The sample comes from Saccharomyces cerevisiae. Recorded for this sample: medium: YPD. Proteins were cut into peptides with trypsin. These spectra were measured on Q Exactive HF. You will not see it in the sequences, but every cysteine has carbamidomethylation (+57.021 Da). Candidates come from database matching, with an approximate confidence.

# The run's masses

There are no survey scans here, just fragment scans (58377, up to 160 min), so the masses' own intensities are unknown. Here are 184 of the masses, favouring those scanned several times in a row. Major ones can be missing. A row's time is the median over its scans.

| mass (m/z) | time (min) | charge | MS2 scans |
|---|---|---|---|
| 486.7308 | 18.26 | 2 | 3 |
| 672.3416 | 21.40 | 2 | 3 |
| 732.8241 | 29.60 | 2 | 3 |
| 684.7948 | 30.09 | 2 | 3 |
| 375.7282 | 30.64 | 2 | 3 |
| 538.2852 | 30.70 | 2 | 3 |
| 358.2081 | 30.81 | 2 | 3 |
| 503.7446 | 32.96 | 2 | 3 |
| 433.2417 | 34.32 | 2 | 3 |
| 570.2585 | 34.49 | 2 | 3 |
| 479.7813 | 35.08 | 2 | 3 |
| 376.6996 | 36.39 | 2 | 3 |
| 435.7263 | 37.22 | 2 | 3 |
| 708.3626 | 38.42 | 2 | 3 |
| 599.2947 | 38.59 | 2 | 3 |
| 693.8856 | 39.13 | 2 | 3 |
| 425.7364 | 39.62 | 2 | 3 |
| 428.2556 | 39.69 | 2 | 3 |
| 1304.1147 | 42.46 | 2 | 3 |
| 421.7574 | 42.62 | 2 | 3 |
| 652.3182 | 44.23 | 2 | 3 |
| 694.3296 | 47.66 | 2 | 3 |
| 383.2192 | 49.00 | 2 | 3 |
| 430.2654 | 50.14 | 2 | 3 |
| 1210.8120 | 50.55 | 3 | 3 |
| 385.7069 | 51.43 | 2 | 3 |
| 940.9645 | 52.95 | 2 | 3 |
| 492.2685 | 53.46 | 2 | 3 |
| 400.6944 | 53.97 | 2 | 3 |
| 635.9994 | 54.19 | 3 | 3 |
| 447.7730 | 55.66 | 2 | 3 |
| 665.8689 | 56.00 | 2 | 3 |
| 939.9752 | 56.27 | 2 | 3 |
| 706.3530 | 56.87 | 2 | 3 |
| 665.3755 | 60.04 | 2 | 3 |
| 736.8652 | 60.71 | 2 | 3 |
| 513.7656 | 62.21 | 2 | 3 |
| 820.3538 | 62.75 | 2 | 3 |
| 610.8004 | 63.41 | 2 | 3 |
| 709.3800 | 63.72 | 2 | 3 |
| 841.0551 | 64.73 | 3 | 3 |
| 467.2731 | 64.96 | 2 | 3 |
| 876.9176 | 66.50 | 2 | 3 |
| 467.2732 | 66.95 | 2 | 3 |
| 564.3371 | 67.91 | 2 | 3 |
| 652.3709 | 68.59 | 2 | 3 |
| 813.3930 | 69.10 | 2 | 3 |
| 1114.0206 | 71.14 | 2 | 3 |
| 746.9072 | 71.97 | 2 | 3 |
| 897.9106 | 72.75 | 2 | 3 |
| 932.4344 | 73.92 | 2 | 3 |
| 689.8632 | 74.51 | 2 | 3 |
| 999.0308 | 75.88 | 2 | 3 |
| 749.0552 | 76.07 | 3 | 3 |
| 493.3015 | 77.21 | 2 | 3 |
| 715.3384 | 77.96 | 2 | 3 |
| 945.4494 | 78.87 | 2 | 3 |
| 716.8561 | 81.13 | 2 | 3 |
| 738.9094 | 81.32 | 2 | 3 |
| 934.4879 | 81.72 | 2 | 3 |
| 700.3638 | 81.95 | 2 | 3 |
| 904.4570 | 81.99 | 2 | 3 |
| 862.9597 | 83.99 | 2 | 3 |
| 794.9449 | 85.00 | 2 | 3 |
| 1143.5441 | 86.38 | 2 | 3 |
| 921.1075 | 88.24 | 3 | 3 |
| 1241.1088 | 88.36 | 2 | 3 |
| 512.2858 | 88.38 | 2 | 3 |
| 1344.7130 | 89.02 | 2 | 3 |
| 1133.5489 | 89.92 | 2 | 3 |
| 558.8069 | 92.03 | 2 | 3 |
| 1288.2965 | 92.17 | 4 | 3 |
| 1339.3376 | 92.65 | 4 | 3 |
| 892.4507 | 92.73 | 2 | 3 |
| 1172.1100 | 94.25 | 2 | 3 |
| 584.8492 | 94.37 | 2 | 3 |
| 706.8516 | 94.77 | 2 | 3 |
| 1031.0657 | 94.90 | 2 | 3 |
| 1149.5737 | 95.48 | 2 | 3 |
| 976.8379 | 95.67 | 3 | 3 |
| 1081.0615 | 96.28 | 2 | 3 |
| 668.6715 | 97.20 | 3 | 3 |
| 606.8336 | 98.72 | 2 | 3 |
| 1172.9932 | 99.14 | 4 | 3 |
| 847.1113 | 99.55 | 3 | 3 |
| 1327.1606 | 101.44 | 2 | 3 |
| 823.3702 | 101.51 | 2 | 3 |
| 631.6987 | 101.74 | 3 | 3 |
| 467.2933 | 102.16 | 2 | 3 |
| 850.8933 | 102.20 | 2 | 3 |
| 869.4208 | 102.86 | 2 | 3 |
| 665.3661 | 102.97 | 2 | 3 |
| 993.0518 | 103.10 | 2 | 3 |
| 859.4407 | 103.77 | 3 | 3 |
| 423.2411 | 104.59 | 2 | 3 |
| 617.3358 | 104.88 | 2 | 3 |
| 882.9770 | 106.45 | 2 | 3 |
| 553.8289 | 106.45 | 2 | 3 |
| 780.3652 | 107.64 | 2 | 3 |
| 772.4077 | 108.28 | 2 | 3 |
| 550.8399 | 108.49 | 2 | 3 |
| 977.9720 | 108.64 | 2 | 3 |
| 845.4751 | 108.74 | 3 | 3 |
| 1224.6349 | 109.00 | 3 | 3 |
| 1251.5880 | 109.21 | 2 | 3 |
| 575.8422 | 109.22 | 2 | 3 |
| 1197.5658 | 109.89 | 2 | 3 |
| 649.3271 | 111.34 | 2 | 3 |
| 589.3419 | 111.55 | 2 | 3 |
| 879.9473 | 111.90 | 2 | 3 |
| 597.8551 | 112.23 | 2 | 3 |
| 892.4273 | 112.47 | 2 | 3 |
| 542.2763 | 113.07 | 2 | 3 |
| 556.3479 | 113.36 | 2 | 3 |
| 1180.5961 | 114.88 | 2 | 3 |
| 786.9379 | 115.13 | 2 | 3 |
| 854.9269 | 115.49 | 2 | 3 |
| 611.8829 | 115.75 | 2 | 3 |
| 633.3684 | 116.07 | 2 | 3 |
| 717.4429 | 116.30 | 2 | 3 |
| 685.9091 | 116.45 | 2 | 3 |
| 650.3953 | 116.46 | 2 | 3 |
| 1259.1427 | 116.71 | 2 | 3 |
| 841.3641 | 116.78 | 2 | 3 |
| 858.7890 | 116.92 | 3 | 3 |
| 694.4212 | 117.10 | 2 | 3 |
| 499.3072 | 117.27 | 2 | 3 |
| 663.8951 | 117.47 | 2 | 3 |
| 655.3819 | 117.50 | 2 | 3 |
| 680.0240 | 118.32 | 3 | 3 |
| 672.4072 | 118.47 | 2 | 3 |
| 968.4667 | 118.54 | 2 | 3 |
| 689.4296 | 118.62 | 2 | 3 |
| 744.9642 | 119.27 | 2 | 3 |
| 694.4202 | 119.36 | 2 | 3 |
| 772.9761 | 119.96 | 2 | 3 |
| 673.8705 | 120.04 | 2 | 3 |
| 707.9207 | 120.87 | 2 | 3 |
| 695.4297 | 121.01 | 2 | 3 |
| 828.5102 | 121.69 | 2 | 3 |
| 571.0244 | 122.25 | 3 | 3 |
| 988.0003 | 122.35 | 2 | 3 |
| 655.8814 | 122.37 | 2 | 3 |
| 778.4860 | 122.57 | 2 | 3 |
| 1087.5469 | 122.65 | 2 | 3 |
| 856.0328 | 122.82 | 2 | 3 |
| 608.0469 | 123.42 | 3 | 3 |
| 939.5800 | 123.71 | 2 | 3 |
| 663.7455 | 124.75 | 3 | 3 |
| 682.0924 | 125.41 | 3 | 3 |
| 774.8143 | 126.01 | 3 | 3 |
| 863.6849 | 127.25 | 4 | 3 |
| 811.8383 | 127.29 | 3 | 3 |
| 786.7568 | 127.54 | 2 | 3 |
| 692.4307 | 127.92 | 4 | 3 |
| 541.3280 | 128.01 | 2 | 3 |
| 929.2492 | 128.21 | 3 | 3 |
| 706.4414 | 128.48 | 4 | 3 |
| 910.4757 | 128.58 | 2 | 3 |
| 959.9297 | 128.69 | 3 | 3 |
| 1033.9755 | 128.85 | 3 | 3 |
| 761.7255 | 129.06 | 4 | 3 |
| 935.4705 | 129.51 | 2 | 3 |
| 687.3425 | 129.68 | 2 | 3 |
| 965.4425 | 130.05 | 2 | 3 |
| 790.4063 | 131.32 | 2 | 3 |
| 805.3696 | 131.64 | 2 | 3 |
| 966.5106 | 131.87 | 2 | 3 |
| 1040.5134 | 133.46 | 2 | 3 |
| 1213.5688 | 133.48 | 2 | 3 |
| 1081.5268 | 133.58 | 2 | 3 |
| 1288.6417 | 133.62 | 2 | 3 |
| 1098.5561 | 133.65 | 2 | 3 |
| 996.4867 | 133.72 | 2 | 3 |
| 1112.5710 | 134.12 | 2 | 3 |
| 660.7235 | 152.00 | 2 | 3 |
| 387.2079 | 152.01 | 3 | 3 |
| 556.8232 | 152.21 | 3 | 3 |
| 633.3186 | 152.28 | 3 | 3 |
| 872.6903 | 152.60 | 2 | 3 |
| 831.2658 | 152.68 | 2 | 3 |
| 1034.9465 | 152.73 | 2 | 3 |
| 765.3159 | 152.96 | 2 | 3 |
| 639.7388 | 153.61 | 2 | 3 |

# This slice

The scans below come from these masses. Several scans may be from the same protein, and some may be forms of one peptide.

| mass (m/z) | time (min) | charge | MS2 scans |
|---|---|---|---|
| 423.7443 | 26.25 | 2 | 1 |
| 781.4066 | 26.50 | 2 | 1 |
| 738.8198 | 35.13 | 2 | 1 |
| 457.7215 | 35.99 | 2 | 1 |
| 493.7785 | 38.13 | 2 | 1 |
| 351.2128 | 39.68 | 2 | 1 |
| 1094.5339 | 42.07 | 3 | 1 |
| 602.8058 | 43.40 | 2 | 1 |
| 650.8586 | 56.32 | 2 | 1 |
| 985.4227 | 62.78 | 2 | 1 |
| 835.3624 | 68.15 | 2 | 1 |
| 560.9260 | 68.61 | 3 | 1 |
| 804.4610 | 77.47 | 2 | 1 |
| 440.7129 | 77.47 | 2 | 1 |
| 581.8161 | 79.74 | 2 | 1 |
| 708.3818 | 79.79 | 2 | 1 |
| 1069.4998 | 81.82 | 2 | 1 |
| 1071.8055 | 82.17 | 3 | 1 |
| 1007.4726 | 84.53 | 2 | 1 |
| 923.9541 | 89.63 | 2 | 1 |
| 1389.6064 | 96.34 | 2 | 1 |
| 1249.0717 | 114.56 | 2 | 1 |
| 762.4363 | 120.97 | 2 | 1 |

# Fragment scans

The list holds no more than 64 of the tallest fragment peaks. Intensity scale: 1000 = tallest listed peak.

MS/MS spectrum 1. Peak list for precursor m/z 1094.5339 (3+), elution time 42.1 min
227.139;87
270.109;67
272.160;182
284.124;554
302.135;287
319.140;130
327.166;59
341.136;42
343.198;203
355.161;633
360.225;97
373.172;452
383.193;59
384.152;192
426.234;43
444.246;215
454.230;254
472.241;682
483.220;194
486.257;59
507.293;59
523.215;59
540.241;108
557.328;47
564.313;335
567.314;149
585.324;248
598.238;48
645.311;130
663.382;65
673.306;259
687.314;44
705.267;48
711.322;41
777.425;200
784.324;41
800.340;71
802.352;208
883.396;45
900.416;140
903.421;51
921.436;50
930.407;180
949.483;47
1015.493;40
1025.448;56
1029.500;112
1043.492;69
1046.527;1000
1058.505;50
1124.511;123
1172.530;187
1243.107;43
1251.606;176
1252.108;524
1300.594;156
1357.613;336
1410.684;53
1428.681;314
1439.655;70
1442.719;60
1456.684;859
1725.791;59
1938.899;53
Leading candidate: no confident match

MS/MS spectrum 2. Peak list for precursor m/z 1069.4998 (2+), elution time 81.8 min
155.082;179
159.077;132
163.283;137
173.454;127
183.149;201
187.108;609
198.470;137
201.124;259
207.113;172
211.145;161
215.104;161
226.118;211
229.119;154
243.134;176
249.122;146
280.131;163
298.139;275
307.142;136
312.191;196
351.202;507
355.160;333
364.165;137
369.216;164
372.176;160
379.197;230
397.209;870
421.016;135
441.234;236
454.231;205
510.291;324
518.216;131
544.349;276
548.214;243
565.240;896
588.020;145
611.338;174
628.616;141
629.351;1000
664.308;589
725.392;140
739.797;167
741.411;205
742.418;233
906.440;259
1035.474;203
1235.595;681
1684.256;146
Leading candidate: DVTTGNSEVSLEEIVSNGCK
Confidence: high, 90%
Source protein: Multisubstrate pseudouridine synthase 7 (PUS7, Q08647)
What each peak is: y2 307.142; y3 364.165; y5 565.240; y6 664.308; y8 906.440; y9 1035.474; y11 1235.595; b2 215.104; y5-NH3 548.214; b3-H2O 298.139; a2 187.108; internal LEE 372.176

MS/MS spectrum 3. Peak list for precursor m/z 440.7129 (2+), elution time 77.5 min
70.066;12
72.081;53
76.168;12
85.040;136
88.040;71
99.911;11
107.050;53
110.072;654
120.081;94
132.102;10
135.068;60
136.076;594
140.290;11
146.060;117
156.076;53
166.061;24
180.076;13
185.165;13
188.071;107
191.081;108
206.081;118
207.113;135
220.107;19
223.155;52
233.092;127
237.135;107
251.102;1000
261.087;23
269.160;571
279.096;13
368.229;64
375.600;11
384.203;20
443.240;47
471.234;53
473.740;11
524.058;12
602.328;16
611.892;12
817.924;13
Leading candidate: DYSFVHL
Confidence: high, 85%
Source protein: Uridylate kinase (URA6, P15700)
What each peak is: y1 132.102; y2 269.160; y3 368.229; y5 602.328; b2 279.096; b2-H2O 261.087; a1 88.040; a2 251.102; internal VH 237.135; internal FVH 384.203; internal SFVH 471.234; V immonium 72.081; H immonium 110.072; F immonium 120.081; Y immonium 136.076

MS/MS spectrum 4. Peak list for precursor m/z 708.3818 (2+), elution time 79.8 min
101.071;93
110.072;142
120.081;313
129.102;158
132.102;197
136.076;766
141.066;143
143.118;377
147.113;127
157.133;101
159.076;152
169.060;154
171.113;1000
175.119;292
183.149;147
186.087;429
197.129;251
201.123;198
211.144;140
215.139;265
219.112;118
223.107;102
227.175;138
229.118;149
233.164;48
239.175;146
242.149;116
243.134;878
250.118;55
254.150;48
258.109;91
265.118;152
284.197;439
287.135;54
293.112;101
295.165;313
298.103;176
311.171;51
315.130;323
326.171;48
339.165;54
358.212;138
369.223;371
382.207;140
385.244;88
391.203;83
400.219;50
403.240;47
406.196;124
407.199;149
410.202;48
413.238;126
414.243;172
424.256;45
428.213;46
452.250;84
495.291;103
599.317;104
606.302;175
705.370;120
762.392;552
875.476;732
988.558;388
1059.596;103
Leading candidate: LGAGEILLNCIDK
Confidence: very high, 99%
Source protein: Imidazole glycerol phosphate synthase hisHF (HIS7, P33734)
What each peak is: y1 147.113; y6 762.392; y7 875.476; y8 988.558; b2 171.113; b3 242.149; b5 428.213; y1-H2O 129.102; b5-H2O 410.202; a2 143.118; a5 400.219; internal GAG 186.087; internal AGE 258.109; internal GAGE 315.130; internal GEIL 413.238

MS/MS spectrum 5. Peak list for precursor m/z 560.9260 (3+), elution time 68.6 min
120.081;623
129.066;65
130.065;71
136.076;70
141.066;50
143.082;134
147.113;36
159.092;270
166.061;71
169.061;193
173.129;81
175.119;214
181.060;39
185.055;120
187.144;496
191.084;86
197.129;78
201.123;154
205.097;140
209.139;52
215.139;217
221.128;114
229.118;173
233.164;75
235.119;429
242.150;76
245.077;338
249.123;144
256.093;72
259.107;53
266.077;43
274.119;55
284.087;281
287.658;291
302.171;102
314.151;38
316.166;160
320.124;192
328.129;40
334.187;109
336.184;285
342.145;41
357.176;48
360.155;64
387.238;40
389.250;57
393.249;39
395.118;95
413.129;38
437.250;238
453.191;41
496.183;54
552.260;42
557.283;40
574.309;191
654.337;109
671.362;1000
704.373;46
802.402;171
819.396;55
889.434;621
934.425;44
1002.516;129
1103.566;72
Leading candidate: EGDEFTLSMPHVYR
Confidence: very high, 99%
Source protein: Alpha-agglutinin (SAG1, P20840)
What each peak is: y1 175.119; y3 437.250; y4 574.309; y4++ 287.658; y5 671.362; y5++ 336.184; y6 802.402; y7 889.434; y8 1002.516; y9 1103.566; y4-NH3 557.283; y5-NH3 654.337; b2-H2O 169.061; b3-H2O 284.087; b4-H2O 413.129; internal LS-CO 173.129; internal TL-CO 187.144; internal TL-H2O 197.129; internal LS 201.123; internal TL 215.139; internal FT-CO 221.128; internal PH 235.119; internal DE 245.077; internal FT 249.123; internal TLS 302.171; internal PHV 334.187; internal SMPH 453.191; F immonium 120.081; Y immonium 136.076
Probably mixed in: WDDEWITR, 2+, precursor 560.76. Ions: y3 389.250; y5 704.373; y6 819.396; y7 934.425

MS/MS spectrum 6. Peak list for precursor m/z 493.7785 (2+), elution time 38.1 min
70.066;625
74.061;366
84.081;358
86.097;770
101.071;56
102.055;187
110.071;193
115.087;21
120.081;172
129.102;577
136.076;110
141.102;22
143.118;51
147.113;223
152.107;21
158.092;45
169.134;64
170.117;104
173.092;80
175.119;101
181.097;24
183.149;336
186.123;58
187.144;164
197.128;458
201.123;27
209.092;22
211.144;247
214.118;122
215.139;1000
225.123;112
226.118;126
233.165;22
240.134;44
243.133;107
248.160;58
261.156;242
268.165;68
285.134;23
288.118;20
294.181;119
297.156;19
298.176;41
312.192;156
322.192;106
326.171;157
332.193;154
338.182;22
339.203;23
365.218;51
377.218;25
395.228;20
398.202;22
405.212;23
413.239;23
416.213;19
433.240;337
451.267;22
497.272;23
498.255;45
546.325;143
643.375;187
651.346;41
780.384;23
Leading candidate: EITPLTANK
Confidence: very high, 99%
Source protein: Alpha-agglutinin (SAG1, P20840)
What each peak is: y1 147.113; y2 261.156; y3 332.193; y4 433.240; y5 546.325; y6 643.375; y6++ 322.192; b2 243.133; y1-H2O 129.102; y4-NH3 416.213; b2-H2O 225.123; b3-H2O 326.171; a1 102.055; a2 215.139; internal TA 173.092; internal PL-CO 183.149; internal PL 211.144; internal ITP-H2O 294.181; internal ITP 312.192; internal TPLT 413.239; internal PLTAN 497.272; P immonium 70.066; T immonium 74.061; K-NH3 immonium 84.081; L/I immonium 86.097

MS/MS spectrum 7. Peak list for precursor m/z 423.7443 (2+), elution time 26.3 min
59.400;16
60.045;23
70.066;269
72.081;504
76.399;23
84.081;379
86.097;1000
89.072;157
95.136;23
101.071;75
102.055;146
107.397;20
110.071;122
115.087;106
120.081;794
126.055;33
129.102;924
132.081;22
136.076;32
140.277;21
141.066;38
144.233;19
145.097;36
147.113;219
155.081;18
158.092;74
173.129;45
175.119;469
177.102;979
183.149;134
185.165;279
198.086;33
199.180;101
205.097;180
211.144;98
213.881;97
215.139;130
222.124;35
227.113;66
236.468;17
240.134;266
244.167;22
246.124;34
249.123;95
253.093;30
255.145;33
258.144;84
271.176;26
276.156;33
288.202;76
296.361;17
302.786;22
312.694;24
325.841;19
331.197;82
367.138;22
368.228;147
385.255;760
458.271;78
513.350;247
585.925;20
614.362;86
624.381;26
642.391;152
Leading candidate: GFEKPIR
Confidence: very high, 98%
Source protein: Imidazole glycerol phosphate synthase hisHF (HIS7, P33734)
What each peak is: y1 175.119; y2 288.202; y3 385.255; y4 513.350; y5 642.391; b2 205.097; y1-NH3 158.092; y2-NH3 271.176; y3-NH3 368.228; y5-H2O 624.381; y5-H2O++ 312.694; a2 177.102; internal PI-CO 183.149; internal PI 211.144; internal EK-H2O 240.134; internal EK 258.144; P immonium 70.066; K-NH3 immonium 84.081; L/I immonium 86.097; E immonium 102.055; F immonium 120.081

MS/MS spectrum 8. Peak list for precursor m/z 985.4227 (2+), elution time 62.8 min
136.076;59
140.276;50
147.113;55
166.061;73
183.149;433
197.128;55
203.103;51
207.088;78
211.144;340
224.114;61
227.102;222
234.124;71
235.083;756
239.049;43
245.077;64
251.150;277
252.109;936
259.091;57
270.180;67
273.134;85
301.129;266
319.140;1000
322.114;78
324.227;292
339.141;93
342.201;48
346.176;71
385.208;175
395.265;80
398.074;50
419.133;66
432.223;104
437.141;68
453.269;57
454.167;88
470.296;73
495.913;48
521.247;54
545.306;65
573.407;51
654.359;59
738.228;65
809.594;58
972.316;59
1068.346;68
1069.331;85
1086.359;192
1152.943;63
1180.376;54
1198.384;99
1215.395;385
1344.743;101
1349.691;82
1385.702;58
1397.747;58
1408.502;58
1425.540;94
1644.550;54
Leading candidate: NHSDEGDESDEPILLHY
Confidence: very high, 99%
Source protein: Prefoldin subunit 3 (PAC10, P48363)
What each peak is: y2 319.140; y3 432.223; y4 545.306; b2 252.109; b3 339.141; b4 454.167; b10 1086.359; b11 1215.395; b13 1425.540; y2-H2O 301.129; b2-NH3 235.083; b3-NH3 322.114; b4-NH3 437.141; b7-NH3 738.228; b10-H2O 1068.346; b10-NH3 1069.331; b11-NH3 1198.384; b13-NH3 1408.502; a2 224.114; internal PI-CO 183.149; internal PI 211.144; internal EP 227.102; internal DE 245.077; internal LH 251.150; internal PIL 324.227; internal EPIL 453.269; Y immonium 136.076

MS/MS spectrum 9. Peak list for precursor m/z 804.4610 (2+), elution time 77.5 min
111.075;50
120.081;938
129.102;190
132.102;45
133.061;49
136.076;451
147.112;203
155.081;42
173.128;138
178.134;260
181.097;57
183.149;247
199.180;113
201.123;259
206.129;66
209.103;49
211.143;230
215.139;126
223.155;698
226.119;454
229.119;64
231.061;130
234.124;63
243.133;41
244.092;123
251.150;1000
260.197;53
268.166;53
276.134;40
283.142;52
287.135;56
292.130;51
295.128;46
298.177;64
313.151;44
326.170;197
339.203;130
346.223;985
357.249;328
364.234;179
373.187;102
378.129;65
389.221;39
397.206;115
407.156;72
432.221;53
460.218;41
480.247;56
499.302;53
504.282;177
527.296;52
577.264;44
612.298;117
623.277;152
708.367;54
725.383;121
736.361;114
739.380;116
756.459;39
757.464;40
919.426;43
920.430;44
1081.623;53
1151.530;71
Leading candidate: HLLYPDIATNLPLK
Confidence: very high, 99%
Source protein: Ubiquitin carboxyl-terminal hydrolase 2 (UBP2, Q01476)
What each peak is: y1 147.112; y2 260.197; y3 357.249; y7 756.459; y10 1081.623; b2 251.150; b3 364.234; b4 527.296; b6 739.380; y1-H2O 129.102; b3-H2O 346.223; a2 223.155; a4 499.302; internal LP-CO 183.149; internal DI-CO 201.123; internal LP 211.143; internal DI 229.119; internal ATN 287.135; internal PDI 326.170; internal PDIA 397.206; internal PDIATN 612.298; Y immonium 136.076

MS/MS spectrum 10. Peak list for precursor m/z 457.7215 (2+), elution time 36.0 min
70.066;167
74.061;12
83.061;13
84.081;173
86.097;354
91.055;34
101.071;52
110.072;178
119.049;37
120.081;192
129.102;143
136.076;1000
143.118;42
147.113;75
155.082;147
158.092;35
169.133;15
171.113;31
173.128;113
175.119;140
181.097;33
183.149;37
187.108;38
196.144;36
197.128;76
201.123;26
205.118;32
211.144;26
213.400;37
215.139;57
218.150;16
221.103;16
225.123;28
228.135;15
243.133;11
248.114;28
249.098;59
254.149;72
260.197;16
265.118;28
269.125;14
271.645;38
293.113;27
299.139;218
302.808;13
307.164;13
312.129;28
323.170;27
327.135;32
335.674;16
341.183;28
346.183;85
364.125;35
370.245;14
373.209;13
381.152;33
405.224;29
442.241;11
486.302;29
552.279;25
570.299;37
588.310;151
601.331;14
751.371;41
Leading candidate: YYELGNR
Confidence: very low, 25%
Source protein: Imidazole glycerol phosphate synthase hisHF (HIS7, P33734), if the peptide is right
What each peak is: y1 175.119; y3 346.183; y5 588.310; y6 751.371; b2 327.135; y1-NH3 158.092; y4-NH3 442.241; y5-H2O 570.299; a2 299.139; internal LG-CO 143.118; internal LG 171.113; internal EL-CO 215.139; internal EL-H2O 225.123; internal EL 243.133; internal YE-CO 265.118; internal YE 293.113; L/I immonium 86.097; Y immonium 136.076

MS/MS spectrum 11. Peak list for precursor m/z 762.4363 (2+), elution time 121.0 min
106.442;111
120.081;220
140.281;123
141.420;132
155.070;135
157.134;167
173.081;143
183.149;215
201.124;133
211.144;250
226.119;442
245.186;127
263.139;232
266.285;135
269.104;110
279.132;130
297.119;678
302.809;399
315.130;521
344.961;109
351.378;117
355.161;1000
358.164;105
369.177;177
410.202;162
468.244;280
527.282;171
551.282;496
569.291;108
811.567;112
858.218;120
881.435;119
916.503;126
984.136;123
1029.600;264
Leading candidate: EGQIVPQEITLALL
Confidence: high, 85%
Source protein: Uridylate kinase (URA6, P15700)
What each peak is: y2 245.186; b3 315.130; b5 527.282; b8 881.435; b3-H2O 297.119; b4-H2O 410.202; internal PQE 355.161; internal PQEI 468.244; internal PQEIT 569.291

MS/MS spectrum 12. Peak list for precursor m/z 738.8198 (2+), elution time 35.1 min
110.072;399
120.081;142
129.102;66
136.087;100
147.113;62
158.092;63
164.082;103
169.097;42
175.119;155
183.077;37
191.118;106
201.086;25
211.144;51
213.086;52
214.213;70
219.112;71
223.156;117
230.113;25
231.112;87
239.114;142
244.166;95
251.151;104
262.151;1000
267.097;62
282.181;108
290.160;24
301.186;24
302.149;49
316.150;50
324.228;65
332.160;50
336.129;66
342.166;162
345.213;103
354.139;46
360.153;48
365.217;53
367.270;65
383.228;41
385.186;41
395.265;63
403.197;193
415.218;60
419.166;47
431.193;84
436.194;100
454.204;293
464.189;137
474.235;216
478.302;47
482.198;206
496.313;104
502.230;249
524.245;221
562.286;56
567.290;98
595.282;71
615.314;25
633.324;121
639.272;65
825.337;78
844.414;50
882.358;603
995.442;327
Leading candidate: not identified

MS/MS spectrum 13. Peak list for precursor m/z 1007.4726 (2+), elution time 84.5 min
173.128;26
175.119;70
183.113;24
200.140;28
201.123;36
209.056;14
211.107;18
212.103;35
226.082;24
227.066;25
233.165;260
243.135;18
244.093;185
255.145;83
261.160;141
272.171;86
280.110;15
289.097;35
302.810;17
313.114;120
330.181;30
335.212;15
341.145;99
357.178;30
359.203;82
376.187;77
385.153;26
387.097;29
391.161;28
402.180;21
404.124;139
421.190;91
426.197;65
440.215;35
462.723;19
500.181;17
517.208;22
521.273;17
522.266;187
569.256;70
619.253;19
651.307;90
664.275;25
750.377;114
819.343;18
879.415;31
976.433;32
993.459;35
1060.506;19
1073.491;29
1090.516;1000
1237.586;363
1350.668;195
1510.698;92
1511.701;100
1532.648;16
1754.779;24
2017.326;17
Leading candidate: FIDQCLFPNEVEYSPR
Confidence: very high, 99%
Source protein: Tyrosine-protein phosphatase YVH1 (YVH1, Q02256)
What each peak is: y1 175.119; y2 272.171; y3 359.203; y4 522.266; y5 651.307; y6 750.377; y7 879.415; y8 993.459; y9 1090.516; y10 1237.586; y11 1350.668; y12 1510.698; b2 261.160; b3 376.187; b5 664.275; y2-NH3 255.145; y8-NH3 976.433; y9-NH3 1073.491; a2 233.165; internal PN 212.103; internal DQ 244.093; internal QC 289.097; internal PNE 341.145; internal IDQ 357.178; internal QCL 402.180; internal DQC 404.124; internal CLF 421.190; internal PNEV 440.215; internal IDQC 517.208; internal PNEVE 569.256; y12 isotope 1511.701

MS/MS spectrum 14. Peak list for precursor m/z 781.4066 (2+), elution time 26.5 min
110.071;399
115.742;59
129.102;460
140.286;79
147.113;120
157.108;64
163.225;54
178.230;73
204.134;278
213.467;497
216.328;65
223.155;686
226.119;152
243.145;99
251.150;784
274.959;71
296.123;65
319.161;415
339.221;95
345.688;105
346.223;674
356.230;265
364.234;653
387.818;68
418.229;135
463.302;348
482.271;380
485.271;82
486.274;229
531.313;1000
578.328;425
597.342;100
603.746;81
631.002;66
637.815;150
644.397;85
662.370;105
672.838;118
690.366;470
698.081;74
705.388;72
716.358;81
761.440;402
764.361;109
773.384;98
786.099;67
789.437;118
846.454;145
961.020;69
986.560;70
Leading candidate: RPLDAHVGPSENAAK
Confidence: high, 90%
Source protein: Multisubstrate pseudouridine synthase 7 (PUS7, Q08647)
What each peak is: y1 147.113; y7 716.358; y8 773.384; b4 482.271; b6 690.366; b7 789.437; b8 846.454; b13++ 672.838; y1-H2O 129.102; a6 662.370; a7 761.440; H immonium 110.071

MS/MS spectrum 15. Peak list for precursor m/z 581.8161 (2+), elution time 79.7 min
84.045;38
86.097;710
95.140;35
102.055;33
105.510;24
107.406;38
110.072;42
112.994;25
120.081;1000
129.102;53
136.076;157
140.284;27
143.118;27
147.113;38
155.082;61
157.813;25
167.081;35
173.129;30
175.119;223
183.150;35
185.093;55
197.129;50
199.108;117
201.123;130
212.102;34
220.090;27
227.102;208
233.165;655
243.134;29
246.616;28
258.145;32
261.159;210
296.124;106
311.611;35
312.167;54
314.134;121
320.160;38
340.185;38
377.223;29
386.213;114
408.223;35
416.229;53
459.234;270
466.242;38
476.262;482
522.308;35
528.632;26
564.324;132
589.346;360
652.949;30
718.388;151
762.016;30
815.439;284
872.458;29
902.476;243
Leading candidate: FLSPELPGFR
Confidence: very high, 99%
Source protein: Multisubstrate pseudouridine synthase 7 (PUS7, Q08647)
What each peak is: y1 175.119; y4 476.262; y5 589.346; y6 718.388; y7 815.439; y7++ 408.223; y8 902.476; b2 261.159; y4-NH3 459.234; a2 233.165; internal PG 155.082; internal SP-H2O 167.081; internal LS-CO 173.129; internal SP 185.093; internal PE-CO 199.108; internal LS 201.123; internal PE 227.102; internal EL 243.134; internal SPE-H2O 296.124; internal SPE 314.134; internal PEL 340.185; E-H2O immonium 84.045; L/I immonium 86.097; E immonium 102.055; F immonium 120.081

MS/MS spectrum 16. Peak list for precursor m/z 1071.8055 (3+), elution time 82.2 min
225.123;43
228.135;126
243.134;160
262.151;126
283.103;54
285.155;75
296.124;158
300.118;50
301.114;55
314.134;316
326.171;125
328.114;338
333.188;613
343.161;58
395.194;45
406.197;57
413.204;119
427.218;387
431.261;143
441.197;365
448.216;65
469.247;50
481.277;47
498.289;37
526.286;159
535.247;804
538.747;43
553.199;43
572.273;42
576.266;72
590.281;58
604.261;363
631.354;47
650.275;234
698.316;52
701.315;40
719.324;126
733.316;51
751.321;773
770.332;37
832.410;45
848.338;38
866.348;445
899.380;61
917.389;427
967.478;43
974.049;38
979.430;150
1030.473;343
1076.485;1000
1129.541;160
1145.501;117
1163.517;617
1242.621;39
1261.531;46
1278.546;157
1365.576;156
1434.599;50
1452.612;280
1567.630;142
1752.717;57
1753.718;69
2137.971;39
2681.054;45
Leading candidate: no peptide assigned

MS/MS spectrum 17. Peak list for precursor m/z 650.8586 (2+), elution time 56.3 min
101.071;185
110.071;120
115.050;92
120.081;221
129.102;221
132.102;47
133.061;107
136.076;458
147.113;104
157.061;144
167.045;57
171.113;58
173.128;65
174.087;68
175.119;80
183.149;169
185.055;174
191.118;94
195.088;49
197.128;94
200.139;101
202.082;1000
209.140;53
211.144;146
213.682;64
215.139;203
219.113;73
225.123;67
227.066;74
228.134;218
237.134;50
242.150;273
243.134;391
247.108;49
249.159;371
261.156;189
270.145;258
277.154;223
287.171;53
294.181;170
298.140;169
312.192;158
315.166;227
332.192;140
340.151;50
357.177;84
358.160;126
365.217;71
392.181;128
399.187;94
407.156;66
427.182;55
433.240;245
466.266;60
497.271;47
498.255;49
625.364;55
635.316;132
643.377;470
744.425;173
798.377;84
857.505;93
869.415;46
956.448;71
Compared with scan 6, this peptide measures about 314.16 Da heavier. Shared peaks include scan 6's y1, y2, y3, y4 and y6.
Leading candidate: SNLEITPLTANK
Confidence: very high, 99%
Source protein: Alpha-agglutinin (SAG1, P20840)
What each peak is: y1 147.113; y2 261.156; y3 332.192; y4 433.240; y6 643.377; y7 744.425; y8 857.505; b2 202.082; b3 315.166; y1-H2O 129.102; y6-H2O 625.364; b2-NH3 185.055; b3-NH3 298.140; b4-NH3 427.182; a2 174.087; a3 287.171; internal ITP-H2O 294.181; internal ITP 312.192; internal NLE 357.177; internal PLTAN 497.271

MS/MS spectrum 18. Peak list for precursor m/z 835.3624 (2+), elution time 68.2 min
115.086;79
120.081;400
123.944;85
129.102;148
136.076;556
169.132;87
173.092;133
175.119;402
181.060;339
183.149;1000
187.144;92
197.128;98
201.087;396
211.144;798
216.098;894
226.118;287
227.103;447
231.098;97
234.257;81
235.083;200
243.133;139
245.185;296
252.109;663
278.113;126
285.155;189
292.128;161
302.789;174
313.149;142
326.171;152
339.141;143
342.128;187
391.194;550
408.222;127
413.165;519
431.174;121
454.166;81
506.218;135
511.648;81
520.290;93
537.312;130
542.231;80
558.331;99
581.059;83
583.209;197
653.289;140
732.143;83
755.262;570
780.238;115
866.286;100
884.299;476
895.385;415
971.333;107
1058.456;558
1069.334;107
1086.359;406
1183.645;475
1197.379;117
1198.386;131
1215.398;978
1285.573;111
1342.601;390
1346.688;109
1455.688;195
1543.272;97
Compared with scan 8, this peptide measures about 300.12 Da lighter. The peaks in common include scan 8's b2, b3, b4, b10 and b11. Moved by the same mass: scan 8's y4 to 245.185 (y2 here).
Leading candidate: NHSDEGDESDEPILL
Confidence: very high, 99%
Source protein: Prefoldin subunit 3 (PAC10, P48363)
What each peak is: y2 245.185; b2 252.109; b3 339.141; b4 454.166; b5 583.209; b7 755.262; b8 884.299; b9 971.333; b10 1086.359; b11 1215.398; b2-NH3 235.083; b8-H2O 866.286; b10-NH3 1069.334; b11-H2O 1197.379; b11-NH3 1198.386; internal DEP 342.128

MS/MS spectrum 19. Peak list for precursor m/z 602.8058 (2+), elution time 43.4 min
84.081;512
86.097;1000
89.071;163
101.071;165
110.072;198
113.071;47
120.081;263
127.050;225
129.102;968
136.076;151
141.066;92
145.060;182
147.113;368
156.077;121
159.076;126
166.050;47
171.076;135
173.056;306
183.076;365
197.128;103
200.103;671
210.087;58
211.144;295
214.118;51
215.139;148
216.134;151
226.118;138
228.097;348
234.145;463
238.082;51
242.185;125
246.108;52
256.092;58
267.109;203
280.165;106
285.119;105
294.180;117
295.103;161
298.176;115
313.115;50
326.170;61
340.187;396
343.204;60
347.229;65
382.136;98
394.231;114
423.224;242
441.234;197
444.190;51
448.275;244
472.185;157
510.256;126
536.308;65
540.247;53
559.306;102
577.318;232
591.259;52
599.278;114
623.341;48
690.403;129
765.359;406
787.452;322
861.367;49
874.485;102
Leading candidate: GDGTSPIETISK
Confidence: very high, 99%
Source protein: Imidazole glycerol phosphate synthase hisHF (HIS7, P33734)
What each peak is: y1 147.113; y2 234.145; y3 347.229; y4 448.275; y5 577.318; y6 690.403; y7 787.452; y7++ 394.231; y8 874.485; b2 173.056; y1-H2O 129.102; y2-H2O 216.134; y5-H2O 559.306; b4-H2O 313.115; a2 145.060; internal GTS-H2O 228.097; internal GTS 246.108; internal SPI-H2O 280.165; internal SPI 298.176; internal PIE 340.187; internal PIET 441.234; K-NH3 immonium 84.081; L/I immonium 86.097

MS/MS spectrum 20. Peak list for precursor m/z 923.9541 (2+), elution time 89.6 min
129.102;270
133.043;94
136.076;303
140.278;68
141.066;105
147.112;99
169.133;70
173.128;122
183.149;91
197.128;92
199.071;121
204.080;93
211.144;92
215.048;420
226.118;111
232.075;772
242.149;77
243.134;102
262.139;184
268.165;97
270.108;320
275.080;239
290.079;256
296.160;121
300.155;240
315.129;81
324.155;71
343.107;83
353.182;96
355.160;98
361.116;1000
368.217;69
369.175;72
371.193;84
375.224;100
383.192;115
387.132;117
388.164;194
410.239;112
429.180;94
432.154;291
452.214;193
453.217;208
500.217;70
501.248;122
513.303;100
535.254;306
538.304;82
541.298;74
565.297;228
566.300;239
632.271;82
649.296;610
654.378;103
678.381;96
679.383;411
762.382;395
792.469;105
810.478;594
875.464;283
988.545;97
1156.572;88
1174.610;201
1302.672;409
Against scan 4, this peptide measures about 431.14 Da heavier. Recurring here: that scan's y1, y6, y7 and y8.
Leading candidate: ACEALGAGEILLNCIDK
Confidence: very high, 99%
Source protein: Imidazole glycerol phosphate synthase hisHF (HIS7, P33734)
What each peak is: y1 147.112; y2 262.139; y3 375.224; y4 535.254; y5 649.296; y6 762.382; y7 875.464; y8 988.545; y10 1174.610; y12 1302.672; b2 232.075; b3 361.116; b4 432.154; y1-H2O 129.102; y5-NH3 632.271; b3-H2O 343.107; a2 204.080; internal ALG 242.149; internal EI 243.134; internal NC 275.080; internal CE 290.079; internal GEI 300.155; internal GAGE 315.129; internal EALG 371.193; internal LNC 388.164; internal LLNC 501.248; C(cam) immonium 133.043

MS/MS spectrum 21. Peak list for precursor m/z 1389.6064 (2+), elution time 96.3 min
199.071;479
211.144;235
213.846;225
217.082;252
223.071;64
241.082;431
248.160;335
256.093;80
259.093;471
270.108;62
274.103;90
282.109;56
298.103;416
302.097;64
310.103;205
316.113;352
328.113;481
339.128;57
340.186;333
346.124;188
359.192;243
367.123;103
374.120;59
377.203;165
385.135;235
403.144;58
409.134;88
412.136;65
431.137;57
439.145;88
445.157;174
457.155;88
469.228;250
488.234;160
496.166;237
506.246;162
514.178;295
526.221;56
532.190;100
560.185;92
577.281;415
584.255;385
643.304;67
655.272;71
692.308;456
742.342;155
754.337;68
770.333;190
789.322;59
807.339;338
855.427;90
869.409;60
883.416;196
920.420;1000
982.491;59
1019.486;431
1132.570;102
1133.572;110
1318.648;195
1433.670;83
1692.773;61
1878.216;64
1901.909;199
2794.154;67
Leading candidate: ESEEGESEPIEEDWLVLDDAEETK
Confidence: very high, 99%
Source protein: ATP synthase subunit H, mitochondrial (ATP14, Q12349)
What each peak is: y2 248.160; y3 377.203; y4 506.246; y5 577.281; y6 692.308; y7 807.339; y8 920.420; y9 1019.486; y10 1132.570; y11 1318.648; y12 1433.670; y16 1901.909; b2 217.082; b3 346.124; b5 532.190; y3-H2O 359.192; y4-H2O 488.234; y7-H2O 789.322; b2-H2O 199.071; b3-H2O 328.113; b4-H2O 457.155; b5-H2O 514.178; internal PI 211.144; internal EE-H2O 241.082; internal GES-H2O 256.093; internal EE 259.093; internal GES 274.103; internal EEG-H2O 298.103; internal DDA 302.097; internal EEG 316.113; internal EPI 340.186; internal EED 374.120; internal SEEG 403.144; internal DDAE 431.137; internal EEGE 445.157; internal EPIE 469.228; internal PIEED 584.255; internal PIEEDW 770.333; y10 isotope 1133.572

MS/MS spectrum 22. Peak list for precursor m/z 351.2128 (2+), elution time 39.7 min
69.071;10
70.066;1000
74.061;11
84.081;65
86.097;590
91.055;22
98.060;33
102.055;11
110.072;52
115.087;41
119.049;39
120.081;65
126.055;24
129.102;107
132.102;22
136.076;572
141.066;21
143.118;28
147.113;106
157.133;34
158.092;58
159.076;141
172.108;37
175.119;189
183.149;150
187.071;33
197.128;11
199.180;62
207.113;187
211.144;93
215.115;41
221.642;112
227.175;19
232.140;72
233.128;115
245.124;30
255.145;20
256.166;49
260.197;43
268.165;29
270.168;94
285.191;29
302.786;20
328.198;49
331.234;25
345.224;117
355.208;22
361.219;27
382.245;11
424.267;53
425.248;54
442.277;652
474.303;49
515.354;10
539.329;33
Leading candidate: DAALALK
Confidence: high, 85%
Source protein: Multisubstrate pseudouridine synthase 7 (PUS7, Q08647)
What each peak is: y1 147.113; y2 260.197; y3 331.234; y5 515.354; b2 187.071; y1-H2O 129.102; a2 159.076; K-NH3 immonium 84.081; L/I immonium 86.097

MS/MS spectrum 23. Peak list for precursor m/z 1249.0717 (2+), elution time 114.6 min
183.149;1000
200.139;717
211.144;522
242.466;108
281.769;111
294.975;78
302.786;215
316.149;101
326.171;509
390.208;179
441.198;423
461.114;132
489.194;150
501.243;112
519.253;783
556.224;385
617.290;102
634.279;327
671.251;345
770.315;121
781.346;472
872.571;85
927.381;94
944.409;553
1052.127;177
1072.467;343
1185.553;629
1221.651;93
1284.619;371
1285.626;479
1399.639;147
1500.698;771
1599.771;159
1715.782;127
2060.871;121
Leading candidate: NIPIDDDDVTDVLQYFDETNR
Confidence: very high, 99%
Source protein: Tyrosine-protein phosphatase YVH1 (YVH1, Q02256)
What each peak is: y3 390.208; y4 519.253; y5 634.279; y6 781.346; y7 944.409; y8 1072.467; y9 1185.553; y10 1284.619; y11 1399.639; y12 1500.698; y13 1599.771; y4-H2O 501.243; y7-NH3 927.381; a2 200.139; internal IP-CO 183.149; internal IP 211.144; internal DVT 316.149; internal PID 326.171; internal PIDD 441.198; internal DDDD 461.114; internal PIDDD 556.224; internal PIDDDD 671.251; y10 isotope 1285.626

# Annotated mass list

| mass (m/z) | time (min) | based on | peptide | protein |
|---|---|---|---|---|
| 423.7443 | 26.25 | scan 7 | GFEKPIR | HIS7 |
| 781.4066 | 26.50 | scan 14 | RPLDAHVGPSENAAK | PUS7 |
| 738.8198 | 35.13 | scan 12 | unknown | - |
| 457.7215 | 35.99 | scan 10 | YYELGNR (only a guess) | HIS7, if the peptide is right |
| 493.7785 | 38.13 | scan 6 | EITPLTANK | SAG1 |
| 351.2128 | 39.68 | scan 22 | DAALALK | PUS7 |
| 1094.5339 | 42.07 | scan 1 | unknown | - |
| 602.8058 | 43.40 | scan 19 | GDGTSPIETISK | HIS7 |
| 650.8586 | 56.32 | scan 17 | SNLEITPLTANK | SAG1 |
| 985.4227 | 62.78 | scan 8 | NHSDEGDESDEPILLHY | PAC10 |
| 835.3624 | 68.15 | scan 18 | NHSDEGDESDEPILL | PAC10 |
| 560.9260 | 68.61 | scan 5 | EGDEFTLSMPHVYR | SAG1 |
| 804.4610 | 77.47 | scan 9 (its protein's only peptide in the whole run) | HLLYPDIATNLPLK | UBP2 (rests on one peptide) |
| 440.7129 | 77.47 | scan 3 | DYSFVHL | URA6 |
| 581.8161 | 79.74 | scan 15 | FLSPELPGFR | PUS7 |
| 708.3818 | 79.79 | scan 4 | LGAGEILLNCIDK | HIS7 |
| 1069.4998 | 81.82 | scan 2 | DVTTGNSEVSLEEIVSNGCK | PUS7 |
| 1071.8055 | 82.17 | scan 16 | unknown | - |
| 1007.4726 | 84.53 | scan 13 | FIDQCLFPNEVEYSPR | YVH1 |
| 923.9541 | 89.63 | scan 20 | ACEALGAGEILLNCIDK | HIS7 |
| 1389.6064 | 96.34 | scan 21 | ESEEGESEPIEEDWLVLDDAEETK | ATP14 |
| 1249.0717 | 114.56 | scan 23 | NIPIDDDDVTDVLQYFDETNR | YVH1 |
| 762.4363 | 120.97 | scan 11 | EGQIVPQEITLALL | URA6 |

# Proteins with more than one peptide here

- Scans 2, 14, 15 and 22: 4 peptides of Multisubstrate pseudouridine synthase 7 (PUS7, Q08647). These scans cover residues 11-25, 48-57, 313-332 and 397-403 of its 676 residues.
- Scans 3 and 11: 2 peptides of Uridylate kinase (URA6, P15700). These scans cover residues 39-45 and 72-85 of its 204 residues.
- Scans 4, 7, 19 and 20: 4 peptides of Imidazole glycerol phosphate synthase hisHF (HIS7, P33734). These scans cover residues 64-70, 381-392 and 457-473 of its 552 residues. Scan 10 may belong here too.
- Scans 5, 6 and 17: 3 peptides of Alpha-agglutinin (SAG1, P20840). These scans cover residues 28-39 and 61-74 of its 650 residues.
- Scans 8 and 18: 2 peptides of Prefoldin subunit 3 (PAC10, P48363). These scans cover residues 81-97 of its 199 residues.
- Scans 13 and 23: 2 peptides of Tyrosine-protein phosphatase YVH1 (YVH1, Q02256). These scans cover residues 64-100 of its 364 residues.